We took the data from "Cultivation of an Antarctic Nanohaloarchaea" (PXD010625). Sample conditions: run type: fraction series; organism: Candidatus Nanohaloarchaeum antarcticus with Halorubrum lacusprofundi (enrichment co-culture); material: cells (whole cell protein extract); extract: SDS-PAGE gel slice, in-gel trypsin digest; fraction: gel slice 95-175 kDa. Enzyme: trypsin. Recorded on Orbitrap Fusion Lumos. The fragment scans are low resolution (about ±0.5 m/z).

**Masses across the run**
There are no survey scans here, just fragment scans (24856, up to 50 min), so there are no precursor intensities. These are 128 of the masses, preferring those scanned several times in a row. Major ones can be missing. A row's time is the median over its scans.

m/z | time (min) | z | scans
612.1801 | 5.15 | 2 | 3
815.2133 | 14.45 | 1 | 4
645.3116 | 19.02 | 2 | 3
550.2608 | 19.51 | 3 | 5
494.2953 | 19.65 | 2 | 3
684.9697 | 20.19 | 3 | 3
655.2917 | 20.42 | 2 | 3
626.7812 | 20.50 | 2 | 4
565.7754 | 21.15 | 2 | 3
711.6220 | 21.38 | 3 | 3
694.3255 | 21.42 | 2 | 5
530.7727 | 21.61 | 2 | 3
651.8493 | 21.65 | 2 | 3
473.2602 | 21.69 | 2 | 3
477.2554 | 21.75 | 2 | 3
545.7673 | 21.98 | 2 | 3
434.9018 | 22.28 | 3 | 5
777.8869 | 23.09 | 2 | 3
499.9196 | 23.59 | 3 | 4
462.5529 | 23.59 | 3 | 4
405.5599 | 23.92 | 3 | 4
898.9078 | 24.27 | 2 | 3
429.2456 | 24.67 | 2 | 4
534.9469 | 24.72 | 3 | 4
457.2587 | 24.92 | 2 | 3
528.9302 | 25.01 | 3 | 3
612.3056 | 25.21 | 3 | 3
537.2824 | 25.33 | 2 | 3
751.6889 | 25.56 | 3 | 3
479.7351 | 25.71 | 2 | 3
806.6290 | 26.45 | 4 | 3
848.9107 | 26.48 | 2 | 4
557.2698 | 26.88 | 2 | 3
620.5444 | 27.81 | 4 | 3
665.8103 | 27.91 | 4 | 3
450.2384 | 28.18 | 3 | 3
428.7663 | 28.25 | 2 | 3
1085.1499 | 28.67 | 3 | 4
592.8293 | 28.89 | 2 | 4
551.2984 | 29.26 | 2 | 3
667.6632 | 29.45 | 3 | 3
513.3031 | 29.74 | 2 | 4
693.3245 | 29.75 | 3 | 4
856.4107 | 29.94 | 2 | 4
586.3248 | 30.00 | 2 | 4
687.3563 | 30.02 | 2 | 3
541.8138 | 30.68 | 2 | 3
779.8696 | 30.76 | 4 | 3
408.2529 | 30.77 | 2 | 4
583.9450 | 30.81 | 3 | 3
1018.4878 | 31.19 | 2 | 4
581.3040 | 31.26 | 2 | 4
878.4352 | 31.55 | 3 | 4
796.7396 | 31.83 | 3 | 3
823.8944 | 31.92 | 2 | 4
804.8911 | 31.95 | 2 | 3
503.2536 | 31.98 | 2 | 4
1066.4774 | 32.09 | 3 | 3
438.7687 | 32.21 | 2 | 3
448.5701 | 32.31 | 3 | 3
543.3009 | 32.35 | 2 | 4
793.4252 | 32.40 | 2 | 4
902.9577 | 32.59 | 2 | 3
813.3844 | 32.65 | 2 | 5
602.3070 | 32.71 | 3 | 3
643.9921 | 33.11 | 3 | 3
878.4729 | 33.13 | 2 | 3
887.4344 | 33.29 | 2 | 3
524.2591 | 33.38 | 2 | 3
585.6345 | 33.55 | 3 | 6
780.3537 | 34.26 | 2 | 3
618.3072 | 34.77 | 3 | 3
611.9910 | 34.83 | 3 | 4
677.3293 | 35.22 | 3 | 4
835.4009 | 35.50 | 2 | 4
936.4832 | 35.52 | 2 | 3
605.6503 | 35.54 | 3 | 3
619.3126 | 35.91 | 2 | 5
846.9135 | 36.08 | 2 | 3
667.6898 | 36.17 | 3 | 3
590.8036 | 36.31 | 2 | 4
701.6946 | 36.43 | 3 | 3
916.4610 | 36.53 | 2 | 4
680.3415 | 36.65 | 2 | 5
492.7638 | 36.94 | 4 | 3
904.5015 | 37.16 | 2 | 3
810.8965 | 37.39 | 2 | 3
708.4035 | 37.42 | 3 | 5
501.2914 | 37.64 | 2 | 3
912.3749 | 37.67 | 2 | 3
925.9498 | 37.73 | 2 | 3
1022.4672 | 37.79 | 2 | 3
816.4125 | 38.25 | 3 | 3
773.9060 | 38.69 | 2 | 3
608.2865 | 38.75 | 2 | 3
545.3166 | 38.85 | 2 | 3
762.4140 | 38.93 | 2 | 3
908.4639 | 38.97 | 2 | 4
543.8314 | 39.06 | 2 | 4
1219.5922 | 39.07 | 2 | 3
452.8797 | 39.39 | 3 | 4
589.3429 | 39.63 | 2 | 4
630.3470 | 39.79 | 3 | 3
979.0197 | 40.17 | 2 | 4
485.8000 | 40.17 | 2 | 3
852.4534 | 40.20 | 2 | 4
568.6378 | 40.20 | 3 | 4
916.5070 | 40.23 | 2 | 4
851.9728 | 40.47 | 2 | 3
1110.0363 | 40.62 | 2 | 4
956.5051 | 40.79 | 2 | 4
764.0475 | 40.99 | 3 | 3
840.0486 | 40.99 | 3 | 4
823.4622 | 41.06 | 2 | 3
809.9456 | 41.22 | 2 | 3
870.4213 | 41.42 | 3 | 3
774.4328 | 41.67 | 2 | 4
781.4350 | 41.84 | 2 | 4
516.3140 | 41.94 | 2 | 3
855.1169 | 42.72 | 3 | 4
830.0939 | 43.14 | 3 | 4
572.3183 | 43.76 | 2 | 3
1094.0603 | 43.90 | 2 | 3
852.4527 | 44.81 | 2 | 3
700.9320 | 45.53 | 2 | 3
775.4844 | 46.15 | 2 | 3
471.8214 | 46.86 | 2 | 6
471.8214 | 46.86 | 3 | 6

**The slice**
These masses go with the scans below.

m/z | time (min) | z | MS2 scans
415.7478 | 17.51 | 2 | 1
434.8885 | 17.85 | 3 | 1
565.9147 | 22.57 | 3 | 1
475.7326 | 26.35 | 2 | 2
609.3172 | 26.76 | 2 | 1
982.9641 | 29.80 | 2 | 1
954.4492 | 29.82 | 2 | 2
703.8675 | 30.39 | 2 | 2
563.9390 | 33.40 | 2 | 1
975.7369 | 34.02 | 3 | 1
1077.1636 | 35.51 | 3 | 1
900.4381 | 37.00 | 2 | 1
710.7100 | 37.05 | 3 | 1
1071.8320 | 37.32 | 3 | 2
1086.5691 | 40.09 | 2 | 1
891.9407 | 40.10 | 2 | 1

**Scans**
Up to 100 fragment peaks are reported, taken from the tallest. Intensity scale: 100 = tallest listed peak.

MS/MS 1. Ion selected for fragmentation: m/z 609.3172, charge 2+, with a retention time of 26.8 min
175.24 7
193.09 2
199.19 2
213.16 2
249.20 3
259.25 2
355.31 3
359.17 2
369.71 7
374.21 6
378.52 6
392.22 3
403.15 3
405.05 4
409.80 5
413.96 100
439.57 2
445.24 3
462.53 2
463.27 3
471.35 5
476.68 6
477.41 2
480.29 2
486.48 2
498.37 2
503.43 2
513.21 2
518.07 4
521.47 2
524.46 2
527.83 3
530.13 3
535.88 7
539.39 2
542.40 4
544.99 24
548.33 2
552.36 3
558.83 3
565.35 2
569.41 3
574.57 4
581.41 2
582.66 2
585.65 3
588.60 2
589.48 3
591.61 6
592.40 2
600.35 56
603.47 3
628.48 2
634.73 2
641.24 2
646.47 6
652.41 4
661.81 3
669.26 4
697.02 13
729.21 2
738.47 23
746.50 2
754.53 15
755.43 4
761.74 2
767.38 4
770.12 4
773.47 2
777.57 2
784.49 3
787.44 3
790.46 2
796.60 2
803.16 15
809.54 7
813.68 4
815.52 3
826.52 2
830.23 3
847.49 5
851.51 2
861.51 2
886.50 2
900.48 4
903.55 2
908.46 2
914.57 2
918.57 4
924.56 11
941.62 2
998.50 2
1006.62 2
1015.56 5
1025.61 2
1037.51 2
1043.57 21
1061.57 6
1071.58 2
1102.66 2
Interpretation: EFDAPVRVER
Estimated confidence: confident
Close rivals: none in contention
Peak labels:
  175.24 y1
  403.15 y3
  413.96 y7²⁺
  941.62 y8
  544.99 y9²⁺
  392.22 b3
  463.27 b4
  815.52 b7
  914.57 b8
  1043.57 b9
  738.47 y6-NH3
  924.56 y8-NH3
  1071.58 y9-NH3
  374.21 b3-H2O
  445.24 b4-H2O
  249.20 a2
  600.35 parent-H2O²⁺

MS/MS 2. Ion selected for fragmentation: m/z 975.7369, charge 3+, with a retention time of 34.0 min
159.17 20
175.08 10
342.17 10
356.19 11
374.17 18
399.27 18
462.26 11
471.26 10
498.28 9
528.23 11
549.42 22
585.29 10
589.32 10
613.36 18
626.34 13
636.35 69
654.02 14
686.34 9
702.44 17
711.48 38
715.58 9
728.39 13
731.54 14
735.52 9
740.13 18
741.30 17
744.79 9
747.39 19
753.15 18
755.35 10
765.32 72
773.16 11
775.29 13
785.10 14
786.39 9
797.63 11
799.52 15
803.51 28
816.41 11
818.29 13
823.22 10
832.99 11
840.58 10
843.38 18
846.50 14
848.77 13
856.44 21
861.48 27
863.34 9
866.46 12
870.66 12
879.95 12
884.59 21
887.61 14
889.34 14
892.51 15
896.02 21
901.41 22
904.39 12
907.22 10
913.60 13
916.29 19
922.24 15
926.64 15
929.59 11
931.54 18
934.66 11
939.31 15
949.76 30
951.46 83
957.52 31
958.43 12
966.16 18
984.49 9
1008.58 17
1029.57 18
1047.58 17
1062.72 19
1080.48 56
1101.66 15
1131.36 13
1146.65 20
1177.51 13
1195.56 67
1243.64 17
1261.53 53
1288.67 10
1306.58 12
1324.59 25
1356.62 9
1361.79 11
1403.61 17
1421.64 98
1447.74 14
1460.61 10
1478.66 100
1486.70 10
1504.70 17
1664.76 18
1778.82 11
Interpretation: EDEFKPDDAVDWGPEDEWESSSAER
Estimated confidence: confident
Close rivals: none in contention
Peak labels:
  175.08 y1
  462.26 y4
  549.42 y5
  636.35 y6
  765.32 y7
  951.46 y8
  1080.48 y9
  1195.56 y10
  1324.59 y11
  1421.64 y12
  711.48 y12²⁺
  1478.66 y13
  740.13 y13²⁺
  1664.76 y14
  832.99 y14²⁺
  374.17 b3
  861.48 b7
  1047.58 b9
  1146.65 b10
  1261.53 b11
  1447.74 b12
  1504.70 b13
  753.15 b13²⁺
  747.39 y7-H2O
  1177.51 y10-H2O
  1306.58 y11-H2O
  356.19 b3-H2O
  728.39 b6-H2O
  843.38 b7-H2O
  1486.70 b13-H2O
  159.17 immonium W

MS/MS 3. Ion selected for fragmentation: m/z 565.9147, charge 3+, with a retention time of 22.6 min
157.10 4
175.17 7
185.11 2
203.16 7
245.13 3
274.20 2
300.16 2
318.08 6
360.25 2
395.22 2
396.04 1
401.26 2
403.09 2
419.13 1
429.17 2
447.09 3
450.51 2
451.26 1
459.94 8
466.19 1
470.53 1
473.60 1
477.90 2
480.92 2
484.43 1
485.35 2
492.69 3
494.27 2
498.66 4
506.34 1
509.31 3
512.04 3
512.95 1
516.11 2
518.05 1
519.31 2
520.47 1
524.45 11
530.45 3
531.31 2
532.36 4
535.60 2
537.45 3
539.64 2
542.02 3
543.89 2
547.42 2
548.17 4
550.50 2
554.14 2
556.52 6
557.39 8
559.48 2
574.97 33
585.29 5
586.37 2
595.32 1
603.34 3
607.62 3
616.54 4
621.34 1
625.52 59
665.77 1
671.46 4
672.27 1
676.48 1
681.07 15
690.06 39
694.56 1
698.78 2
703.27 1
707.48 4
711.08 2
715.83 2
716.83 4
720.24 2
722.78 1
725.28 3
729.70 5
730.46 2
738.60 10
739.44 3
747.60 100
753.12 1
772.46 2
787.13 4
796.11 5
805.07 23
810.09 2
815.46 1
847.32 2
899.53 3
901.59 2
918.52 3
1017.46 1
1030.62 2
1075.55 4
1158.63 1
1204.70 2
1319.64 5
Interpretation: SDDETTEETERIDR
Estimated confidence: confident
Close rivals: none in contention
Peak labels:
  559.48 y4
  918.52 y7
  459.94 y7²⁺
  524.45 y8²⁺
  574.97 y9²⁺
  625.52 y10²⁺
  690.06 y11²⁺
  747.60 y12²⁺
  805.07 y13²⁺
  203.16 b2
  318.08 b3
  447.09 b4
  548.17 b5
  157.10 y1-H2O
  671.46 y5-NH3
  681.07 y11-H2O²⁺
  738.60 y12-H2O²⁺
  672.27 y5-NH3 isotope

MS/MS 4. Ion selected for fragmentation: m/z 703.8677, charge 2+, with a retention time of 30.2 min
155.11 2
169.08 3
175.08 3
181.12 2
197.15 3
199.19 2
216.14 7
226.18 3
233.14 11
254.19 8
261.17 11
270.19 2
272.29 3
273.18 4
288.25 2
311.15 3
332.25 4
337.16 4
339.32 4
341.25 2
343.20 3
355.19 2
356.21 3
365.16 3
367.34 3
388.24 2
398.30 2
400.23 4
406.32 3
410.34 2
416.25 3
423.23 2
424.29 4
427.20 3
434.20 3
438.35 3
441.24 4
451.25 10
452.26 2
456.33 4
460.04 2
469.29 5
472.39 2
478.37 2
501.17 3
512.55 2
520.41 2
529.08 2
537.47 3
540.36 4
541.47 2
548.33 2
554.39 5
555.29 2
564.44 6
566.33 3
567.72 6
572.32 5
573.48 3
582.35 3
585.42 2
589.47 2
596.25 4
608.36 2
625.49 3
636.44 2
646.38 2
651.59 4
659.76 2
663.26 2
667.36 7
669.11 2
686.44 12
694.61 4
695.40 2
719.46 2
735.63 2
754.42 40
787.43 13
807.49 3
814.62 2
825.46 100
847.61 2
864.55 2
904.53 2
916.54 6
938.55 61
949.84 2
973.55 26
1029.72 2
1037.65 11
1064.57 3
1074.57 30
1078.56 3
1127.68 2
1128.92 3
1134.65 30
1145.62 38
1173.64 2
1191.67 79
Interpretation: FLATGETTELAPR selected as M+1
Estimated confidence: confident
Close rivals: none in contention
Peak labels:
  175.08 y1
  272.29 y2
  343.20 y3
  456.33 y4
  585.42 y5
  686.44 y6
  787.43 y7
  916.54 y8
  973.55 y9
  1074.57 y10
  1145.62 y11
  261.17 b2
  332.25 b3
  1134.65 b11
  254.19 y2-H2O
  438.35 y4-H2O
  1127.68 y11-H2O
  472.39 b5-H2O
  233.14 a2

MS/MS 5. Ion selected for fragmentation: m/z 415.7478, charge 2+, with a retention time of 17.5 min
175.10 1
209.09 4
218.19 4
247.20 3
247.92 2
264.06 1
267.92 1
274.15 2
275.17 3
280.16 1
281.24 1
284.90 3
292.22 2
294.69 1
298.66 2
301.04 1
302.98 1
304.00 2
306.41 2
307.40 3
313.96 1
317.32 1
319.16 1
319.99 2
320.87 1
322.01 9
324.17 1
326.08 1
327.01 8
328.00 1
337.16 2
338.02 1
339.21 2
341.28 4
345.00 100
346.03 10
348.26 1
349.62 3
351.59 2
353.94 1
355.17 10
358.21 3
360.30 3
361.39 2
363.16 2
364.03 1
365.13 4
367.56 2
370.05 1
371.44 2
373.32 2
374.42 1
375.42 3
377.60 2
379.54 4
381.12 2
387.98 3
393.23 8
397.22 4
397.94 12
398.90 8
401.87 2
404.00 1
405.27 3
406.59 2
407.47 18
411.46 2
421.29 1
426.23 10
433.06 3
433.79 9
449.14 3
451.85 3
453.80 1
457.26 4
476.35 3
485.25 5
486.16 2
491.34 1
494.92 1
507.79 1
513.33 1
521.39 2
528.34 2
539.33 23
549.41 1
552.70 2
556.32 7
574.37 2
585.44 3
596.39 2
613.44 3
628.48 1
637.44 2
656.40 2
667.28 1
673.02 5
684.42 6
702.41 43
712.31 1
Interpretation: KYIAHAK
Estimated confidence: fairly confident
Close rivals: none in contention
Peak labels:
  218.19 y2
  355.17 y3
  426.23 y4
  539.33 y5
  702.41 y6
  292.22 b2
  405.27 b3
  476.35 b4
  613.44 b5
  684.42 b6
  275.17 b2-NH3
  596.39 b5-NH3

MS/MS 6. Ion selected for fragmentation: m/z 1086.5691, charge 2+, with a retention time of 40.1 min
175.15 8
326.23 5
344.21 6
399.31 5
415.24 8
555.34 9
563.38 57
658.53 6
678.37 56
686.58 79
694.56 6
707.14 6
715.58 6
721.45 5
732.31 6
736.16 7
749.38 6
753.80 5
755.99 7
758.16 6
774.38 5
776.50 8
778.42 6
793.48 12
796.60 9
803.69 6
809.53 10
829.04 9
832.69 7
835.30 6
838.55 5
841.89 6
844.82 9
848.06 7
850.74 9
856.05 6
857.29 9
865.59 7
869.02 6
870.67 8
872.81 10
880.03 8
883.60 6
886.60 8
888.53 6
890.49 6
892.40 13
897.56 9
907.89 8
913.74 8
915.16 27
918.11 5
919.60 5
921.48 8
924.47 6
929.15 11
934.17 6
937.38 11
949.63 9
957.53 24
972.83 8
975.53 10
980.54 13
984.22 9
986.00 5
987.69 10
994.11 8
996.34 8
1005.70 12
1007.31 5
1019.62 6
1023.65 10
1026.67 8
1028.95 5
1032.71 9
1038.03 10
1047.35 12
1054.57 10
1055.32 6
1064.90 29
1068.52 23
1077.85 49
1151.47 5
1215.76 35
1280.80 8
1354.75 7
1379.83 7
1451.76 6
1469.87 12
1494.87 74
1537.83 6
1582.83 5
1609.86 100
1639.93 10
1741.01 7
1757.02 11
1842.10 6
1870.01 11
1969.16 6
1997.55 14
Interpretation: (+42.01)-ATEATGIDRPLLVDDFLQR
Estimated confidence: confident
Close rivals: none in contention
Peak labels:
  175.15 y1
  563.38 y4
  678.37 y5
  793.48 y6
  892.40 y7
  1005.70 y8
  1215.76 y10
  686.58 y11²⁺
  829.04 y14²⁺
  915.16 y16²⁺
  344.21 b3
  415.24 b4
  957.53 b9
  1054.57 b10
  1280.80 b12
  1379.83 b13
  1494.87 b14
  1609.86 b15
  1757.02 b16
  1870.01 b17
  399.31 y3-NH3
  776.50 y6-NH3
  1354.75 y11-NH3
  1469.87 y12-NH3
  1582.83 y13-NH3
  1639.93 y14-NH3
  1741.01 y15-NH3
  326.23 b3-H2O
  555.34 b6-H2O
  658.53 a7
  1842.10 a17
  870.67 y15-H2O²⁺ or b16-NH3²⁺
  1077.85 parent-H2O²⁺

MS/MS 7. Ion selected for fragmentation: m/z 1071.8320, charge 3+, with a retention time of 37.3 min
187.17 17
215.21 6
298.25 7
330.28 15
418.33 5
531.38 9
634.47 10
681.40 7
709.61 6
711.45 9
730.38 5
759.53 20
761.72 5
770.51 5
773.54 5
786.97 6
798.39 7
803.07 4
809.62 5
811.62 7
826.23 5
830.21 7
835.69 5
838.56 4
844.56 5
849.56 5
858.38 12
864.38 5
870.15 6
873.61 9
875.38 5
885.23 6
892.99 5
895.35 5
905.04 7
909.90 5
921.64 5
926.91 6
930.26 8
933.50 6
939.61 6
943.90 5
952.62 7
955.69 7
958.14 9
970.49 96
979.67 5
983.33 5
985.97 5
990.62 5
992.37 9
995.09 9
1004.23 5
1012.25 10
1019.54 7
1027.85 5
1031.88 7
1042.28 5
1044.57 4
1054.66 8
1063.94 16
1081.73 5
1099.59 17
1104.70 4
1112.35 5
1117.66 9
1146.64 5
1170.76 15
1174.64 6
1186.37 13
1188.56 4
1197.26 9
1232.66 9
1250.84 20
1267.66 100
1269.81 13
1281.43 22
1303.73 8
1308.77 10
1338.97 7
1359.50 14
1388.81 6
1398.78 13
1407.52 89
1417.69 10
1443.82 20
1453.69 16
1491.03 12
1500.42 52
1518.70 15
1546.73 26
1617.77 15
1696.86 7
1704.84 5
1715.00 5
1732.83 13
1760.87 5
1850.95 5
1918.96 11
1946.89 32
Interpretation: TIDAPTDEFRELEGGEGEPAEPNPMLGWR
Estimated confidence: confident
Close rivals: none in contention
Peak labels:
  418.33 y3
  531.38 y4
  873.61 y7
  970.49 y8
  1099.59 y9
  1170.76 y10
  1267.66 y11
  634.47 y11²⁺
  1453.69 y13
  1696.86 y16
  1186.37 y21²⁺
  1250.84 y22²⁺
  1407.52 y25²⁺
  1500.42 y27²⁺
  215.21 b2
  330.28 b3
  990.62 b9
  1146.64 b10
  1388.81 b12
  1760.87 b16
  1946.89 b18
  1398.78 b26²⁺
  187.17 a2
  1546.73 a14
  1732.83 a16
  759.53 y6 or b13²⁺

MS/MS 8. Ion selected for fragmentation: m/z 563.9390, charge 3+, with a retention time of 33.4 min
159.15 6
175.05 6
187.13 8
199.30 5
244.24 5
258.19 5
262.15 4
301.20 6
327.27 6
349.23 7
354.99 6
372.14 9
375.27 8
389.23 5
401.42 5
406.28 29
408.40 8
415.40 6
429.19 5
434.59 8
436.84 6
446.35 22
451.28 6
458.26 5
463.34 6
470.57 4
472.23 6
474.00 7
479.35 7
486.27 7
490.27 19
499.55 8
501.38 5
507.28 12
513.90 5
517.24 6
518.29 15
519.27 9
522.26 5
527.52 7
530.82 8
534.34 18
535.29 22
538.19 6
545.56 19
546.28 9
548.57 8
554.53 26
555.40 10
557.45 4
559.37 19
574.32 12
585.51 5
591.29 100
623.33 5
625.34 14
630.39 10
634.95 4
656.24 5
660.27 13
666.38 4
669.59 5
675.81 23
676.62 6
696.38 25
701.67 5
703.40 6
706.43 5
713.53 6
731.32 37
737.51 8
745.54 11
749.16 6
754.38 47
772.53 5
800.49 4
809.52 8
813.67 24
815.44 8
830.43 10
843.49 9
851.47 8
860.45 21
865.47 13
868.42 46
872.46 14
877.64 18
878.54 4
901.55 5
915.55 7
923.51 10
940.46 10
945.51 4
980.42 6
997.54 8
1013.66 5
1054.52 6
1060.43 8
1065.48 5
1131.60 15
Interpretation: ADRDSDAVDDALASLR
Estimated confidence: confident
Close rivals: none in contention
Peak labels:
  175.05 y1
  375.27 y3
  446.35 y4
  559.37 y5
  630.39 y6
  745.54 y7
  860.45 y8
  187.13 b2
  458.26 b4
  660.27 b6
  731.32 b7
  830.43 b8
  945.51 b9
  1060.43 b10
  530.82 b10²⁺
  1131.60 b11
  843.49 y8-NH3
  159.15 a2

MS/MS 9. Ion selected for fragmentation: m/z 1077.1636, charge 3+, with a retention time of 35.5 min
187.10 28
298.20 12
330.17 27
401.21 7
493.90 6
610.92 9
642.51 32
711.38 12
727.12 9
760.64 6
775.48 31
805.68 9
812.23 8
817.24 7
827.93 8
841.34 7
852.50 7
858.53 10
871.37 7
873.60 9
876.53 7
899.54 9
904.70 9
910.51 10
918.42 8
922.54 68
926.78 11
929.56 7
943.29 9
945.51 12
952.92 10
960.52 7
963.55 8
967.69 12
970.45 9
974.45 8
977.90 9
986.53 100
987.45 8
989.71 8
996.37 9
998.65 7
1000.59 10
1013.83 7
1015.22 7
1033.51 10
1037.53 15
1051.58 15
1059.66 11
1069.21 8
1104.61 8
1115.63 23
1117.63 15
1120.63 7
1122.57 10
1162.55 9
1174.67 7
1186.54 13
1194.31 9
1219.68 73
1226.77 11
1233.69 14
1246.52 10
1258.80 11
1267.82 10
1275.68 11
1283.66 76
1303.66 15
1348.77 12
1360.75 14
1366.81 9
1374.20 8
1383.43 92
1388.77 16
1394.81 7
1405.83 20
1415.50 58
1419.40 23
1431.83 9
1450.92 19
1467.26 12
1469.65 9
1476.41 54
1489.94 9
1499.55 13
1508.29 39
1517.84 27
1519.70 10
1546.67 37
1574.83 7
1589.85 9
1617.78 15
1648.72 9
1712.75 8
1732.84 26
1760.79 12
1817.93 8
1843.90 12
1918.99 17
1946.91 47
Relative to scan 7, this peptide measures about 15.99 Da heavier. Recurring here: that scan's b3, b12, b16 and b18. Shifted by that mass, divided by the ion's charge: scan 7's y8 to 986.53, y9 to 1115.63, y10 to 1186.54, y11 to 1283.66, y11²⁺ to 642.51.
Interpretation: TIDAPTDEFRELEGGEGEPAEPNPM(+15.99)LGWR
Estimated confidence: confident
Close rivals: none in contention
Peak labels:
  775.48 y6
  986.53 y8
  493.90 y8²⁺
  1115.63 y9
  1186.54 y10
  1283.66 y11
  642.51 y11²⁺
  1469.65 y13
  1712.75 y16
  977.90 y18²⁺
  1120.63 y20²⁺
  1194.31 y21²⁺
  1258.80 y22²⁺
  1366.81 y24²⁺
  1415.50 y25²⁺
  1450.92 y26²⁺
  967.69 y26³⁺
  1508.29 y27²⁺
  330.17 b3
  1275.68 b11
  1388.77 b12
  1517.84 b13
  1574.83 b14
  1760.79 b16
  1817.93 b17
  1946.91 b18
  1122.57 b21²⁺
  1394.81 y12-H2O
  1033.51 y19-H2O²⁺
  1267.82 b24-H2O²⁺
  1360.75 a12
  987.45 y8 isotope

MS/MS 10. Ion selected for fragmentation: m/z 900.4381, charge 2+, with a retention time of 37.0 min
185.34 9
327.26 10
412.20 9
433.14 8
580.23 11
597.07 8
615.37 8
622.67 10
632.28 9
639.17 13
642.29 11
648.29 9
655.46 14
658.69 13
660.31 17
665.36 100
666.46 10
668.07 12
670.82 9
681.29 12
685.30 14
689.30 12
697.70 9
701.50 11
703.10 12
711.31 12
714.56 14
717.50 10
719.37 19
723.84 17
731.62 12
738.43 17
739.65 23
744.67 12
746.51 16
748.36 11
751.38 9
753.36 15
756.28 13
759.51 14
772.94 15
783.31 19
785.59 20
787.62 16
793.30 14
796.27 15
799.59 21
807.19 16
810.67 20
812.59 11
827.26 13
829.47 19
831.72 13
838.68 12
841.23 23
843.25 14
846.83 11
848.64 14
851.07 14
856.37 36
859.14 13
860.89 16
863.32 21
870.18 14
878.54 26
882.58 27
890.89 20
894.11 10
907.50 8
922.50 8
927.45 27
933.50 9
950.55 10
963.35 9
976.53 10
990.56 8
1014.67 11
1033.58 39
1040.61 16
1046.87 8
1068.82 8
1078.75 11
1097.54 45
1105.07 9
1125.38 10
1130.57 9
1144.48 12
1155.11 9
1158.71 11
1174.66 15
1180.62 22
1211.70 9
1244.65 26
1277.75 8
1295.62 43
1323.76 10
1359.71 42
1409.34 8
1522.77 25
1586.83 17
Interpretation: VLGGIDFGLM(+15.99)DPETYR selected as M+1
Estimated confidence: confident
Close rivals: none in contention
Peak labels:
  665.36 y5
  927.45 y7
  1040.61 y8
  1097.54 y9
  1244.65 y10
  1359.71 y11
  1586.83 y14
  327.26 b4
  759.51 b8
  890.89 parent-H2O²⁺
  666.46 y5 isotope

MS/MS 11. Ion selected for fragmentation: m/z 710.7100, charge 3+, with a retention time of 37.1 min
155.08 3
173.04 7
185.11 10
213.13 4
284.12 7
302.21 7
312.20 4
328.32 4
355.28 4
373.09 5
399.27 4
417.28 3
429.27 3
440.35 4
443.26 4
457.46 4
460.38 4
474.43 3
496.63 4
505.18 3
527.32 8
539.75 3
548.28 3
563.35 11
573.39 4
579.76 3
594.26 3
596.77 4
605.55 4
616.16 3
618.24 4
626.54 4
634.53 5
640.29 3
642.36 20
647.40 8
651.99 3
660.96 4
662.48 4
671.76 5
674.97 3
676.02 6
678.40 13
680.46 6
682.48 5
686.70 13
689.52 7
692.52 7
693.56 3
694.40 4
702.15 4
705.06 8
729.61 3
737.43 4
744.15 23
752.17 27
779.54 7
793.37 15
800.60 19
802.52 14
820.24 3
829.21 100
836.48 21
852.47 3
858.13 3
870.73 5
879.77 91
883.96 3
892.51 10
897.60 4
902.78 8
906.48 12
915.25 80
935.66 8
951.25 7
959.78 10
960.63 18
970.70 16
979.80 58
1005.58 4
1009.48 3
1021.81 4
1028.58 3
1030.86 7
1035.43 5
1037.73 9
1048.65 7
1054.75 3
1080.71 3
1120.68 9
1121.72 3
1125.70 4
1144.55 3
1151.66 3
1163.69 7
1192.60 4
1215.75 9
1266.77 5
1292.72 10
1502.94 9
Relative to scan 6, the neutral mass is about 42.02 Da lighter. Recurring here: that scan's y5, y6, y7, y8, y10, y11²⁺, y14²⁺ and y16²⁺. Shifted by that mass: that scan's b3 to 302.21.
Interpretation: ATEATGIDRPLLVDDFLQR
Estimated confidence: confident
Close rivals: none in contention
Peak labels:
  563.35 y4
  678.40 y5
  793.37 y6
  892.51 y7
  1005.58 y8
  1215.75 y10
  686.70 y11²⁺
  744.15 y12²⁺
  800.60 y13²⁺
  829.21 y14²⁺
  879.77 y15²⁺
  915.25 y16²⁺
  979.80 y17²⁺
  173.04 b2
  302.21 b3
  1125.70 b11
  858.13 b16²⁺
  399.27 y3-NH3
  970.70 y17-H2O²⁺
  155.08 b2-H2O
  284.12 b3-H2O
  355.28 b4-H2O

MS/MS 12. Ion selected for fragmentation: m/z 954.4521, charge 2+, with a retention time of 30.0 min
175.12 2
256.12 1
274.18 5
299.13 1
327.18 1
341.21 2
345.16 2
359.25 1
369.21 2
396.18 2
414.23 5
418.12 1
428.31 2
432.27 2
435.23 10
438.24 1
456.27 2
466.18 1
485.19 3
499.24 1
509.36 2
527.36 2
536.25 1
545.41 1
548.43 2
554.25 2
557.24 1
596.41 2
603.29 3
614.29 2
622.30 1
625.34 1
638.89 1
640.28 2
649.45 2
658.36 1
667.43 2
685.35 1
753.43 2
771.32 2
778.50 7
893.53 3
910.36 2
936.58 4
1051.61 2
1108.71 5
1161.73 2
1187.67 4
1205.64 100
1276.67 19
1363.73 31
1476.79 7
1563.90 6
Interpretation: SADASLSAPGSADETIPYR
Estimated confidence: confident
Close rivals: none in contention
Peak labels:
  175.12 y1
  435.23 y3
  548.43 y4
  649.45 y5
  778.50 y6
  893.53 y7
  1051.61 y9
  1108.71 y10
  1205.64 y11
  603.29 y11²⁺
  1276.67 y12
  1363.73 y13
  1476.79 y14
  1563.90 y15
  274.18 b3
  345.16 b4
  432.27 b5
  1187.67 y11-H2O
  414.23 b5-H2O
  527.36 b6-H2O

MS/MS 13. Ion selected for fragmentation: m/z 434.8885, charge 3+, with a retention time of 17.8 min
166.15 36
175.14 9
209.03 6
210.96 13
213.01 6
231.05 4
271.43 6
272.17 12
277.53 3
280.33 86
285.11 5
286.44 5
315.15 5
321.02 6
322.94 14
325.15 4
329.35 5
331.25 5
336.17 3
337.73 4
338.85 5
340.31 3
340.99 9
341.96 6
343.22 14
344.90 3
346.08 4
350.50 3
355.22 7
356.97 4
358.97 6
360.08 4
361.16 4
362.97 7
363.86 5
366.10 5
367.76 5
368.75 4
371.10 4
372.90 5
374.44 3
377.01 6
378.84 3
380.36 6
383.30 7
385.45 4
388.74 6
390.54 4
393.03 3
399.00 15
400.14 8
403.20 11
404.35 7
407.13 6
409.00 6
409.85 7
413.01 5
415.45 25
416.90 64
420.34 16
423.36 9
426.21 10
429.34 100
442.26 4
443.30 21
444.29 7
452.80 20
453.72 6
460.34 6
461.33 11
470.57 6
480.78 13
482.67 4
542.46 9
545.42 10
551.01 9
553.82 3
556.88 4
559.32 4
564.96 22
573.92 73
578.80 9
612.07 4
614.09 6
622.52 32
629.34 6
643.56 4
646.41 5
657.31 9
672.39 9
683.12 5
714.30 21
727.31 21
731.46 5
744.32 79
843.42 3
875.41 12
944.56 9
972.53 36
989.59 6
Interpretation: RGETQGDVERR
Estimated confidence: confident
Close rivals: none in contention
Peak labels:
  175.14 y1
  331.25 y2
  166.15 y2²⁺
  460.34 y3
  559.32 y4
  280.33 y4²⁺
  731.46 y6
  480.78 y8²⁺
  545.42 y9²⁺
  573.92 y10²⁺
  343.22 b3
  629.34 b6
  744.32 b7
  843.42 b8
  972.53 b9
  443.30 y3-NH3
  426.21 b4-H2O
  564.96 b10²⁺ or y10-H2O²⁺
  429.34 parent-H2O³⁺

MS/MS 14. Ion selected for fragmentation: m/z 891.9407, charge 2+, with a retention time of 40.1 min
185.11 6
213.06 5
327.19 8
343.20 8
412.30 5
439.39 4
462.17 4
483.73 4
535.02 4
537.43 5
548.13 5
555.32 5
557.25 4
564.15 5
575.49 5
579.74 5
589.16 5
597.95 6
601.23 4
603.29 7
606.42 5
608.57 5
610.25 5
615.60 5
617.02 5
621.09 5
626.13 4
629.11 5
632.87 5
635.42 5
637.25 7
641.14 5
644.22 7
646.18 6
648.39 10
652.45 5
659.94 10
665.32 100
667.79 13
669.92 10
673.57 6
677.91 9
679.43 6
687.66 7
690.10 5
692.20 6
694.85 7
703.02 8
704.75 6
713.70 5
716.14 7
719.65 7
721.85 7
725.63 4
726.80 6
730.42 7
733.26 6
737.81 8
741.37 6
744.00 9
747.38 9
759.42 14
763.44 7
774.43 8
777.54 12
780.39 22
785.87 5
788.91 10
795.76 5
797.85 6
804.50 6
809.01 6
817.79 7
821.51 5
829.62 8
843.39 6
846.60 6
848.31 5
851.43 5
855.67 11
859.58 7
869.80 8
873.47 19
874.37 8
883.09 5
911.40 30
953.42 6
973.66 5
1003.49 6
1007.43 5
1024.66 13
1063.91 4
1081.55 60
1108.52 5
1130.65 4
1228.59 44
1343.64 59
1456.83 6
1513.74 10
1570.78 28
Interpretation: VLGGIDFGLMDPETYR
Estimated confidence: confident
Close rivals: none in contention
Peak labels:
  439.39 y3
  665.32 y5
  780.39 y6
  911.40 y7
  1024.66 y8
  1081.55 y9
  1228.59 y10
  1343.64 y11
  1456.83 y12
  1513.74 y13
  1570.78 y14
  785.87 y14²⁺
  327.19 b4
  555.32 b6
  759.42 b8
  1003.49 b10
  648.39 y5-NH3
  763.44 y6-NH3
  537.43 b6-H2O
  741.37 b8-H2O
  185.11 a2
  412.30 a5

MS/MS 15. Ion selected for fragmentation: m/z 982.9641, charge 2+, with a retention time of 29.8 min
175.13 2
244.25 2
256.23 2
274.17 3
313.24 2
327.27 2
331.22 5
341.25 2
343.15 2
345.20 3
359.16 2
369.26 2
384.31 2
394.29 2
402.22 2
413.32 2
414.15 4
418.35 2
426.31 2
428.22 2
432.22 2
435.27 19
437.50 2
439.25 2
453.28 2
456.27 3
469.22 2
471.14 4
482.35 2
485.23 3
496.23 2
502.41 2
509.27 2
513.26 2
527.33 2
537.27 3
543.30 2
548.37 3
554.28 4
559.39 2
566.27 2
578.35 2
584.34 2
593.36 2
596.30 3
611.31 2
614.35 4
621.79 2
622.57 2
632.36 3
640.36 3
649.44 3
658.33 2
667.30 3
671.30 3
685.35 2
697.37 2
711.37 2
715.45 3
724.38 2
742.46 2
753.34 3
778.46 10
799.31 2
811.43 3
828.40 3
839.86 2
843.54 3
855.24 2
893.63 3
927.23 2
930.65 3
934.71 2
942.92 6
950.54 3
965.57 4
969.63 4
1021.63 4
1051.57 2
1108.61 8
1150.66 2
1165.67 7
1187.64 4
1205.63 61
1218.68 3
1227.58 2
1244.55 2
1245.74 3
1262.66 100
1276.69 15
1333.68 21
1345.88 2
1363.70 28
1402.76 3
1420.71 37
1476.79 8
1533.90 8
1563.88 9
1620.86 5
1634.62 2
Compared with scan 12, this peptide measures about 57.02 Da heavier. Recurring here: that scan's b3, b4, b5, y3, y4, y5 and y6. Moved by the same mass: scan 12's y7 to 950.54, y9 to 1108.61, y10 to 1165.67, y11 to 1262.66, y12 to 1333.68.
Interpretation: SADASLSAPGSAD(+57.02)ETIPYR
Estimated confidence: leaning
Close rivals: none in contention
Peak labels:
  435.27 y3
  548.37 y4
  649.44 y5
  778.46 y6
  950.54 y7
  1021.63 y8
  1108.61 y9
  1165.67 y10
  1262.66 y11
  1333.68 y12
  1420.71 y13
  1533.90 y14
  1620.86 y15
  274.17 b3
  345.20 b4
  432.22 b5
  632.36 b7
  1187.64 b13
  418.35 y3-NH3
  1245.74 y11-NH3
  1402.76 y13-H2O
  327.27 b4-H2O
  414.15 b5-H2O
  527.33 b6-H2O
  614.35 b7-H2O

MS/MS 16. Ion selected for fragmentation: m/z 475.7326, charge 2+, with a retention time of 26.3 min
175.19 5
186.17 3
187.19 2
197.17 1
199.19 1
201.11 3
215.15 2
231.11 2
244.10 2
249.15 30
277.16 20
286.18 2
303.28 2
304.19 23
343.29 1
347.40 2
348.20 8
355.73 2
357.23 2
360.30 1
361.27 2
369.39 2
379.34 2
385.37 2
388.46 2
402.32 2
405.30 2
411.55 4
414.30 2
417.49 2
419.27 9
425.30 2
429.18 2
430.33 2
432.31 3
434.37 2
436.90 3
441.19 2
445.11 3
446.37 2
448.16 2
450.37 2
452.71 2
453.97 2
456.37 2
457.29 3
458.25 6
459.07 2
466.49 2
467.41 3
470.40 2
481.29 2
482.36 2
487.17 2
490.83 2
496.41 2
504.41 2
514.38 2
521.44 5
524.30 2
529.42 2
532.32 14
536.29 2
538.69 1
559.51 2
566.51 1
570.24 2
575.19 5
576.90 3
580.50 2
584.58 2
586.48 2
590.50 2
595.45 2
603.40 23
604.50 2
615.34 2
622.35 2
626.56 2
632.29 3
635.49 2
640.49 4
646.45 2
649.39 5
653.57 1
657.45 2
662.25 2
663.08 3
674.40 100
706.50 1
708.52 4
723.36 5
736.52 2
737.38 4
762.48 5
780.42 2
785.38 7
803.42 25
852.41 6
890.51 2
Interpretation: FEAALDER
Estimated confidence: confident
Close rivals: none in contention
Peak labels:
  175.19 y1
  304.19 y2
  603.40 y5
  674.40 y6
  803.42 y7
  277.16 b2
  348.20 b3
  657.45 y6-NH3
  785.38 y7-H2O
  249.15 a2
  419.27 y3 or b4
  532.32 y4 or b5
  604.50 y5 isotope

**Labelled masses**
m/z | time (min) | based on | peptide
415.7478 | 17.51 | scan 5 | KYIAHAK
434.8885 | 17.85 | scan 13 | RGETQGDVERR
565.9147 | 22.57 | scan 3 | SDDETTEETERIDR
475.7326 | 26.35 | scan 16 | FEAALDER
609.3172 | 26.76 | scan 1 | EFDAPVRVER
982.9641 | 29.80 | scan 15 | SADASLSAPGSAD(+57.02)ETIPYR (uncertain)
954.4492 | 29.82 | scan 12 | SADASLSAPGSADETIPYR
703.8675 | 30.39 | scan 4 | FLATGETTELAPR selected as M+1
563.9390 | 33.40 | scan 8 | ADRDSDAVDDALASLR
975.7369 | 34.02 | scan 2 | EDEFKPDDAVDWGPEDEWESSSAER
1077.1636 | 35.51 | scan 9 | TIDAPTDEFRELEGGEGEPAEPNPM(+15.99)LGWR
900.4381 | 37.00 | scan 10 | VLGGIDFGLM(+15.99)DPETYR selected as M+1
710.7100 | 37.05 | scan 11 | ATEATGIDRPLLVDDFLQR
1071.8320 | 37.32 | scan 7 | TIDAPTDEFRELEGGEGEPAEPNPMLGWR
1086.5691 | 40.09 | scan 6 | (+42.01)-ATEATGIDRPLLVDDFLQR
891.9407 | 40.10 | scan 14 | VLGGIDFGLMDPETYR